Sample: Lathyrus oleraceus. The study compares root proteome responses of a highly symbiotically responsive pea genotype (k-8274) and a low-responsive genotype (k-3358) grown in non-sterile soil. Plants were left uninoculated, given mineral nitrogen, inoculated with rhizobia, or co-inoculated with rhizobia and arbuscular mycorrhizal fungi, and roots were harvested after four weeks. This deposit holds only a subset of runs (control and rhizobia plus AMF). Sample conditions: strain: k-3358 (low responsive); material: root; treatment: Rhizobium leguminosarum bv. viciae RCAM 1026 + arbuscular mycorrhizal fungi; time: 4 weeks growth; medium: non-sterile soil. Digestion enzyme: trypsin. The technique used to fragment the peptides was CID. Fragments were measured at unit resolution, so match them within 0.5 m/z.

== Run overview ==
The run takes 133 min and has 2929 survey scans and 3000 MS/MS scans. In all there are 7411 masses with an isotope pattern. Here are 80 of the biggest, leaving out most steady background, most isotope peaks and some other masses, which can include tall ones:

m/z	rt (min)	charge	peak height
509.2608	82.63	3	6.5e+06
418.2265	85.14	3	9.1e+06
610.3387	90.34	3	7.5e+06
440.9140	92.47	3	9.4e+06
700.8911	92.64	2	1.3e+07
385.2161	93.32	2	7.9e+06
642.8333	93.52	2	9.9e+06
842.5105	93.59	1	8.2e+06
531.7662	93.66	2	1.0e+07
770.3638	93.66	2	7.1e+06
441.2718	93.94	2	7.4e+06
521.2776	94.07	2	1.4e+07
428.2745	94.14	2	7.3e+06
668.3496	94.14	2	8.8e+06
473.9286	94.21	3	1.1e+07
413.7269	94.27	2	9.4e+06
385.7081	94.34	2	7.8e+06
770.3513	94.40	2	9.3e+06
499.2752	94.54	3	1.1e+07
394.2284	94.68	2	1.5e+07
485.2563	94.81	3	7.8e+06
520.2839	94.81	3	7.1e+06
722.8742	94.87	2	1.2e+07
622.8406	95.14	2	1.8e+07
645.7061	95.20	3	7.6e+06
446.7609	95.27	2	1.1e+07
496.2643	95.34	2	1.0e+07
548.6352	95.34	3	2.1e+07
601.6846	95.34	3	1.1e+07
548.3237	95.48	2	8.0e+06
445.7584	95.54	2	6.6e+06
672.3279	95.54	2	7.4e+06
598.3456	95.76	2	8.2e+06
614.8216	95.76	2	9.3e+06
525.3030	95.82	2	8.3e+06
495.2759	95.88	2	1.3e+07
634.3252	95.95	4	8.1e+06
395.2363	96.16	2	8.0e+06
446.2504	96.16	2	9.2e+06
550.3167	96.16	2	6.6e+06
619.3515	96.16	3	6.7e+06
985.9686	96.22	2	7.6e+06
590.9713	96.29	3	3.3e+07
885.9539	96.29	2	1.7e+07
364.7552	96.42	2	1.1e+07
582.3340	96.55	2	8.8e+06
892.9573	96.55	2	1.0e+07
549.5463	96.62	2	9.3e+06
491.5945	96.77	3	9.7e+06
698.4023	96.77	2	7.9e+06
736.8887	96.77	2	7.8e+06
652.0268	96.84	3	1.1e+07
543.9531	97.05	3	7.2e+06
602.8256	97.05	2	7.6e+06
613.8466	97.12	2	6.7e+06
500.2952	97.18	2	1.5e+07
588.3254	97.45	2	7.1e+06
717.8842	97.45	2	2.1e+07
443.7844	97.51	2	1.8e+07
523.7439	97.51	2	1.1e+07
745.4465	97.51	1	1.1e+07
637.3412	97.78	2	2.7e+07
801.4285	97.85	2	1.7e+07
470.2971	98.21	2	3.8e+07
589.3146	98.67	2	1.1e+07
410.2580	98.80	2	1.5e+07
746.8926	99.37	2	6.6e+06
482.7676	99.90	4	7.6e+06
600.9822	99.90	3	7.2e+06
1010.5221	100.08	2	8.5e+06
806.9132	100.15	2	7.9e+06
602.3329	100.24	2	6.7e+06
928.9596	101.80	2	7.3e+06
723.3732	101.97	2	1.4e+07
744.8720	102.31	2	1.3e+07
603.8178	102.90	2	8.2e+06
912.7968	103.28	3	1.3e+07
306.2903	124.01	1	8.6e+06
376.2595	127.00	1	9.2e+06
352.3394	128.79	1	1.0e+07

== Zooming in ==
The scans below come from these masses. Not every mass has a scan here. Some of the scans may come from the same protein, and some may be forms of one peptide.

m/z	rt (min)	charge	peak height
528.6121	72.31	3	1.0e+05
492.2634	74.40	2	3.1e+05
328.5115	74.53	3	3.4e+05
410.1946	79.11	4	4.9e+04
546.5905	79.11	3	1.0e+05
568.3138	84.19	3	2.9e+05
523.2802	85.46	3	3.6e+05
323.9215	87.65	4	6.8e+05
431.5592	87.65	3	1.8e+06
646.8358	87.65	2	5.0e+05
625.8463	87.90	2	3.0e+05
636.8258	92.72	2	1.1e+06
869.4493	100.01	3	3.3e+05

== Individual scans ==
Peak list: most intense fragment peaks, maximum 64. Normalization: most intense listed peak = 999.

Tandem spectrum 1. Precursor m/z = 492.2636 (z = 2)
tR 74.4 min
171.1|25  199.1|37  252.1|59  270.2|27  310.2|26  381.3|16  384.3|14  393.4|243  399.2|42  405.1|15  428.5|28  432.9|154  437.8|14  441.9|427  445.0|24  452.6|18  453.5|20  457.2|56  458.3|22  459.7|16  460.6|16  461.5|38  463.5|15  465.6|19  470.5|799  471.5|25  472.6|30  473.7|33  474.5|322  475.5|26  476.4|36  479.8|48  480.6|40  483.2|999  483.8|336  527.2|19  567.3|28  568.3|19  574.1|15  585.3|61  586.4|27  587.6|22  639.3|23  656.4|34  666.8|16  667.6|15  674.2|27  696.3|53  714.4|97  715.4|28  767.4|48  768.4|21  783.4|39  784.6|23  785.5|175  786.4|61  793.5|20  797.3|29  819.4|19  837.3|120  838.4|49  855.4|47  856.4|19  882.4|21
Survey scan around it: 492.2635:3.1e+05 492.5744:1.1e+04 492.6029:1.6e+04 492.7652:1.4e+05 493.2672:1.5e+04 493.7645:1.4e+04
Explained peaks: 310.2 y2 | 457.2 y3 | 585.3 y4 | 714.4 y5 | 785.5 y6 | 393.4 y6++ | 882.4 y7 | 441.9 y7++ | 199.1 b2 | 270.2 b3 | 399.2 b4 | 837.3 b7 | 567.3 y4-H2O | 696.3 y5-H2O | 767.4 y6-H2O | 432.9 y7-H2O++ | 252.1 b3-H2O | 656.4 b6-H2O | 819.4 b7-H2O | 171.1 a2 | 483.2 prec-H2O++ | 458.3 y3 iso1 | 586.4 y4 iso1 | 715.4 y5 iso1 | 786.4 y6 iso1 | 838.4 b7 iso1
Rank 1: TPAEKFYK (prob. 0.99)
Source protein: Bet v I/Major latex protein domain-containing protein (KIW84_044616, A0A9D4XGP8)

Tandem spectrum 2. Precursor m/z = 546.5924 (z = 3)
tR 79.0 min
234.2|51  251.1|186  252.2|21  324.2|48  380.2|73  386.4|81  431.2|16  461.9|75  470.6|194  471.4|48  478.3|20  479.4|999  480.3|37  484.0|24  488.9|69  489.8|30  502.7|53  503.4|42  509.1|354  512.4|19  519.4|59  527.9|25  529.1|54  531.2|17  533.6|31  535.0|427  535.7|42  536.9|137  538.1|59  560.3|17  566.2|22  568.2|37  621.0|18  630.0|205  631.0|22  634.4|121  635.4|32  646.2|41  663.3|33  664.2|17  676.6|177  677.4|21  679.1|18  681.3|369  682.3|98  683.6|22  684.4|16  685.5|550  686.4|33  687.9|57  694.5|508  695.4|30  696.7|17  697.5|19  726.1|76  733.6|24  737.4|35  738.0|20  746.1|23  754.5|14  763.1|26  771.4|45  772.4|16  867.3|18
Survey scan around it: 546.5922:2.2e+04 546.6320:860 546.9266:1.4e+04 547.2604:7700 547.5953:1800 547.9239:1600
Explained peaks: 519.4 y5 | 634.4 y6 | 771.4 y7 | 386.4 y7++ | 479.4 y8++ | 536.9 y9++ | 630.0 y11++ | 694.5 y12++ | 509.1 y13+++ | 251.1 b2 | 380.2 b3 | 566.2 b5 | 681.3 b6 | 685.5 y12-H2O++ | 663.3 b6-H2O | 470.6 y8-H2O++ or y8-NH3++ | 635.4 y6 iso1 | 664.2 b6-H2O iso1 | 682.3 b6 iso1 | 772.4 y7 iso1
Rank 1: LHEGEDWHDTATVK (prob. 0.99)
Source protein: Bet v I/Major latex protein domain-containing protein (KIW84_044616, A0A9D4XGP8)

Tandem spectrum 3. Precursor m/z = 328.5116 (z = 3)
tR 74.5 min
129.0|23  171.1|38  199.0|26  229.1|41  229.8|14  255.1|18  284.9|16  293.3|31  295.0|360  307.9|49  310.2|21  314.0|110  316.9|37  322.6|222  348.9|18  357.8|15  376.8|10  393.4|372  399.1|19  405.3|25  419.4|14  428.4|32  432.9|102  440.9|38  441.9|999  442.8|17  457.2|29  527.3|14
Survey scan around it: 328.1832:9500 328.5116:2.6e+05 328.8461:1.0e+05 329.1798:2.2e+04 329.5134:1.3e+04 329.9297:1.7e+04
The same neutral mass as scan 1, at another charge and at about the same time. The peaks in common include scan 1's b2, b4, y2, y3, y6++ and y7++.
Explained peaks: 310.2 y2 | 457.2 y3 | 229.1 y3++ | 293.3 y4++ | 393.4 y6++ | 441.9 y7++ | 295.0 y7+++ | 199.0 b2 | 399.1 b4 | 527.3 b5 | 129.0 y1-H2O | 432.9 y7-H2O++ | 171.1 a2 | 322.6 prec-H2O+++
Rank 1: TPAEKFYK (prob. 0.99)
Source protein: Bet v I/Major latex protein domain-containing protein (KIW84_044616, A0A9D4XGP8)

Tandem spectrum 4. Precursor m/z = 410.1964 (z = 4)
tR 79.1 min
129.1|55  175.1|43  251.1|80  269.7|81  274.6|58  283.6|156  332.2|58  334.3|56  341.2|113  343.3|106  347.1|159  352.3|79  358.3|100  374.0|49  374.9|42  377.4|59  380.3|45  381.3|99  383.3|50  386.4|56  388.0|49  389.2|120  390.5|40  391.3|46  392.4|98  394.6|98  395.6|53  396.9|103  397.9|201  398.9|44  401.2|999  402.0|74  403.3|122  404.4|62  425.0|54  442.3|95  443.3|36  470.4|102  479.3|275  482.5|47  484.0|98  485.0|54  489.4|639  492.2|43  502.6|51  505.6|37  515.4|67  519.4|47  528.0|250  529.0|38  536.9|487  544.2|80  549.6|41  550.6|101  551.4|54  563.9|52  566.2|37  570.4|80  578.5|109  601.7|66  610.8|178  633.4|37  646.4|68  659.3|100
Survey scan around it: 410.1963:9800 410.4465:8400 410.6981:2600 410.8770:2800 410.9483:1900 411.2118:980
The same neutral mass as scan 2, at another charge and at about the same time. Recurring here: that scan's b2, b3, b5, y5, y8++ and y9++.
Explained peaks: 347.1 y3 | 519.4 y5 | 479.3 y8++ | 536.9 y9++ | 251.1 b2 | 380.3 b3 | 566.2 b5 | 283.6 b5++ | 341.2 b6++ | 610.8 b10++ | 470.4 y8-H2O++ | 401.2 y10+++ or y4-NH3
Rank 1: LHEGEDWHDTATVK (prob. 0.99)
Source protein: Bet v I/Major latex protein domain-containing protein (KIW84_044616, A0A9D4XGP8)

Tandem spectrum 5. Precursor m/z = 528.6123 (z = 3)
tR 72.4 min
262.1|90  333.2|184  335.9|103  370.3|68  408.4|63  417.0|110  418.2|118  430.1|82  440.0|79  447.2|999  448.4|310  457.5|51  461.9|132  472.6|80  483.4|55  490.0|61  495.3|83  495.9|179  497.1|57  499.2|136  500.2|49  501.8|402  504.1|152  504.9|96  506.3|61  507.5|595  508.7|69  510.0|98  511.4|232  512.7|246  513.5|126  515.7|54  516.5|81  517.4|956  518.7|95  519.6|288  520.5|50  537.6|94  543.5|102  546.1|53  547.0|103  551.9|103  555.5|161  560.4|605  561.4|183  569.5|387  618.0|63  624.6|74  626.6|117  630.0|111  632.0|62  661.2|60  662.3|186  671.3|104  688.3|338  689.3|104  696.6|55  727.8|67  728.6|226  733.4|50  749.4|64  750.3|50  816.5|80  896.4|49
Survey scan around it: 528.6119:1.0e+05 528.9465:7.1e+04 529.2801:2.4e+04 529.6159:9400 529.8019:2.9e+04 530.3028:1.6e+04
Explained peaks: 262.1 y2 | 333.2 y3 | 447.2 y4 | 688.3 y6 | 461.9 y8++ | 543.5 y9++ | 728.6 y12++ | 370.3 b3 | 499.2 b4 | 749.4 b6 | 896.4 b7 | 512.7 b8++ | 569.5 b9++ | 626.6 b10++ | 671.3 y6-NH3 | 418.2 y7++ or b10+++ | 560.4 y5 or b9-H2O++ | 662.3 b5 or b11++ | 448.4 y4 iso1 | 500.2 b4 iso1 | 689.3 y6 iso1
Rank 1: KKIEYSM[Oxidation]QLNASR (prob. 0.99)
Source protein: V-type proton ATPase subunit E1 (KIW84_025396, A0A9D5B8X4)

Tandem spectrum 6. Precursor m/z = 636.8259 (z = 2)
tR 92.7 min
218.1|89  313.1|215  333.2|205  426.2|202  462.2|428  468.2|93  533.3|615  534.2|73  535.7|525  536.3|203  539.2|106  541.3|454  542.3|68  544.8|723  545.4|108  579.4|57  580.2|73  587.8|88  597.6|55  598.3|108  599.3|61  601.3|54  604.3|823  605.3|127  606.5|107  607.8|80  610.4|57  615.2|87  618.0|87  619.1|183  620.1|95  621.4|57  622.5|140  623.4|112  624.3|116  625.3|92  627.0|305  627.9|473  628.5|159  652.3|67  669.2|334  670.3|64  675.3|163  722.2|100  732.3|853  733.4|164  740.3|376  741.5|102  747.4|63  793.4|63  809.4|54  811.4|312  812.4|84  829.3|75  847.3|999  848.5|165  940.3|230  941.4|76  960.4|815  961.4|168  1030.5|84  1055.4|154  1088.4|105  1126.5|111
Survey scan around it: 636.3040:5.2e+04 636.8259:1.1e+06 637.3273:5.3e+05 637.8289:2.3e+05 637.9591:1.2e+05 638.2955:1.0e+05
Explained peaks: 218.1 y2 | 462.2 y4 | 533.3 y5 | 960.4 y9 | 580.2 y11++ | 313.1 b3 | 740.3 b7 | 811.4 b8 | 1055.4 b10 | 1126.5 b11 | 793.4 b8-H2O | 627.9 prec-H2O++ | 534.2 y5 iso1 | 812.4 b8 iso1 | 961.4 y9 iso1
Rank 1: LQAAVQEADEAK (prob. 0.90); LAQAVQEADEAK (prob. 0.05)
Two adjacent residues could be the other way round.
Source protein: Uncharacterized protein (KIW84_043310, A0A9D4XF04)

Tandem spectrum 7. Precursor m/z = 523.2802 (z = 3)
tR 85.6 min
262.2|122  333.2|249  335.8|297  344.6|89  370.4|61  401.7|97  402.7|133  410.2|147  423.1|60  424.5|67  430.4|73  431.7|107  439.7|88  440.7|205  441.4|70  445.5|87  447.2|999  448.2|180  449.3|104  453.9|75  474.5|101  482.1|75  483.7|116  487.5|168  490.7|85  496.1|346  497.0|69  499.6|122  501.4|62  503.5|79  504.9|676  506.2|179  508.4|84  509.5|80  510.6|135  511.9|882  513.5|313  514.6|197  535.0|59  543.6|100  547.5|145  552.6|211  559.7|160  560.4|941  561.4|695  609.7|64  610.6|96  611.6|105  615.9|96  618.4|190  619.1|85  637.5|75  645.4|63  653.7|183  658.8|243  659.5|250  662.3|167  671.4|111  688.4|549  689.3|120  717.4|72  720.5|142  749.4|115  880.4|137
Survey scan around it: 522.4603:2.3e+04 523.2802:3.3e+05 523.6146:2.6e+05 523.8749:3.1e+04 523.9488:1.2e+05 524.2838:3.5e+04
Compared with scan 5, the neutral mass is about 16.00 Da lighter. The peaks in common include scan 5's b3, b6, y2, y3, y4 and y6. Moved by the same mass, divided by the ion's charge: scan 5's b7 to 880.4, b8++ to 504.9, b10++ to 618.4, y8++ to 453.9, y12++ to 720.5.
Explained peaks: 262.2 y2 | 333.2 y3 | 447.2 y4 | 560.4 y5 | 688.4 y6 | 344.6 y6++ | 410.2 y7++ | 453.9 y8++ | 720.5 y12++ | 370.4 b3 | 662.3 b5 | 749.4 b6 | 880.4 b7 | 440.7 b7++ | 504.9 b8++ | 618.4 b10++ | 671.4 y6-NH3 | 448.2 y4 iso1 | 689.3 y6 iso1
Rank 1: KKIEYSMQLNASR (prob. 0.99)
Source protein: V-type proton ATPase subunit E1 (KIW84_025396, A0A9D5B8X4)

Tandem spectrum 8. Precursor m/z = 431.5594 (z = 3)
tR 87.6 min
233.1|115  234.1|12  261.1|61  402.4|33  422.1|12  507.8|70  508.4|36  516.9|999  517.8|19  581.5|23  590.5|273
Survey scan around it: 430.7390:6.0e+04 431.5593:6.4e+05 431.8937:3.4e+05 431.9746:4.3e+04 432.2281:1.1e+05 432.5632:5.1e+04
Explained peaks: 402.4 y6++ | 516.9 y9++ | 590.5 y10++ | 261.1 b2 | 507.8 y9-H2O++ | 581.5 y10-H2O++ | 233.1 a2
Rank 1: LFGGDIDKHYK (prob. 0.90)
Source protein: Bet v I/Major latex protein domain-containing protein (KIW84_044616, A0A9D4XGP8)

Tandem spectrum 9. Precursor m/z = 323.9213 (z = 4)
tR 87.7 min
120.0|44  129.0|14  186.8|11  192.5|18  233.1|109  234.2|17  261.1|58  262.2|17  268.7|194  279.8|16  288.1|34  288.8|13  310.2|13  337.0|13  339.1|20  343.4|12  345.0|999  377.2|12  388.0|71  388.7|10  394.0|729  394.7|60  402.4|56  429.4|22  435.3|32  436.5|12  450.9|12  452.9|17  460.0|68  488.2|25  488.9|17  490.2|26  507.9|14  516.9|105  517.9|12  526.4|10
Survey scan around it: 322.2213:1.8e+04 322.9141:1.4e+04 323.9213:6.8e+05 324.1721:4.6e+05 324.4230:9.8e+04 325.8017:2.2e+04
The same neutral mass as scan 8, at another charge and at about the same time. The peaks in common include scan 8's b2, y6++ and y9++.
Explained peaks: 288.1 y4++ | 402.4 y6++ | 268.7 y6+++ | 460.0 y7++ | 488.2 y8++ | 516.9 y9++ | 345.0 y9+++ | 394.0 y10+++ | 261.1 b2 | 490.2 b5 | 233.1 a2 | 120.0 imm F
Rank 1: LFGGDIDKHYK (prob. 0.98)
Source protein: Bet v I/Major latex protein domain-containing protein (KIW84_044616, A0A9D4XGP8)

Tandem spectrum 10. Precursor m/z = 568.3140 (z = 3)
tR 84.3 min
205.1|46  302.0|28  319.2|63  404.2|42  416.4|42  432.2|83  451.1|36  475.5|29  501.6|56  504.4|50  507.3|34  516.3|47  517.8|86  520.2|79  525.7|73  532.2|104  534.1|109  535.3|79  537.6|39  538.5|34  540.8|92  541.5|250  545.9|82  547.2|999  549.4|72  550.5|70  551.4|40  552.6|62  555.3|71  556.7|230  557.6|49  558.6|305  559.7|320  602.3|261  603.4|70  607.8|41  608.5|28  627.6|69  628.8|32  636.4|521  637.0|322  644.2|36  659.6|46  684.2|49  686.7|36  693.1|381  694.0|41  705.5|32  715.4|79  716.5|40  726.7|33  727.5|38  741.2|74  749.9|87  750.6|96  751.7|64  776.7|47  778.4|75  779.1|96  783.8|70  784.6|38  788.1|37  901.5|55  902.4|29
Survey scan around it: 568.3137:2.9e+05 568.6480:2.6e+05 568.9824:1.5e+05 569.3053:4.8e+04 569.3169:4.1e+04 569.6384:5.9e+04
Explained peaks: 416.4 y3 | 602.3 y5 | 901.5 y8 | 558.6 y10++ | 607.8 y11++ | 636.4 y12++ | 693.1 y13++ | 749.9 y14++ | 205.1 b2 | 319.2 b3 | 432.2 b4 | 779.1 b15++ | 603.4 y5 iso1 | 902.4 y8 iso1
Rank 1: M[Oxidation]GNIGVLTGNKGEIRK (prob. 0.99)
Source protein: Peroxidase (KIW84_014619, A0A9D5BNX6)

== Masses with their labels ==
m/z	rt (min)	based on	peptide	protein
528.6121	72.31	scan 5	KKIEYSM[Oxidation]QLNASR	V-type proton ATPase subunit E1 (A0A9D5B8X4)
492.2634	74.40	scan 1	TPAEKFYK	Bet v I/Major latex protein domain-containing protein (A0A9D4XGP8)
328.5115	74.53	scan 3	TPAEKFYK	Bet v I/Major latex protein domain-containing protein (A0A9D4XGP8)
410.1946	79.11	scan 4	LHEGEDWHDTATVK	Bet v I/Major latex protein domain-containing protein (A0A9D4XGP8)
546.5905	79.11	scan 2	LHEGEDWHDTATVK	Bet v I/Major latex protein domain-containing protein (A0A9D4XGP8)
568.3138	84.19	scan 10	M[Oxidation]GNIGVLTGNKGEIRK	Peroxidase (A0A9D5BNX6)
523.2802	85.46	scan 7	KKIEYSMQLNASR	V-type proton ATPase subunit E1 (A0A9D5B8X4)
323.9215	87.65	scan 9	LFGGDIDKHYK	Bet v I/Major latex protein domain-containing protein (A0A9D4XGP8)
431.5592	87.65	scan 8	LFGGDIDKHYK	Bet v I/Major latex protein domain-containing protein (A0A9D4XGP8)
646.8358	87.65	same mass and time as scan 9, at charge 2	LFGGDIDKHYK	Bet v I/Major latex protein domain-containing protein (A0A9D4XGP8)
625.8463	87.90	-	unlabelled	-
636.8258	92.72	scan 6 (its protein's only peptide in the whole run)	LQAAVQEADEAK	Uncharacterized protein (A0A9D4XF04) (rests on one peptide)
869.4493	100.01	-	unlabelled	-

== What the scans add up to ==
- Scans 1, 2, 3, 4, 8 and 9: 3 peptides of Bet v I/Major latex protein domain-containing protein (KIW84_044616, A0A9D4XGP8). These scans cover residues 15-22, 43-56 and 87-97 of its 159 residues.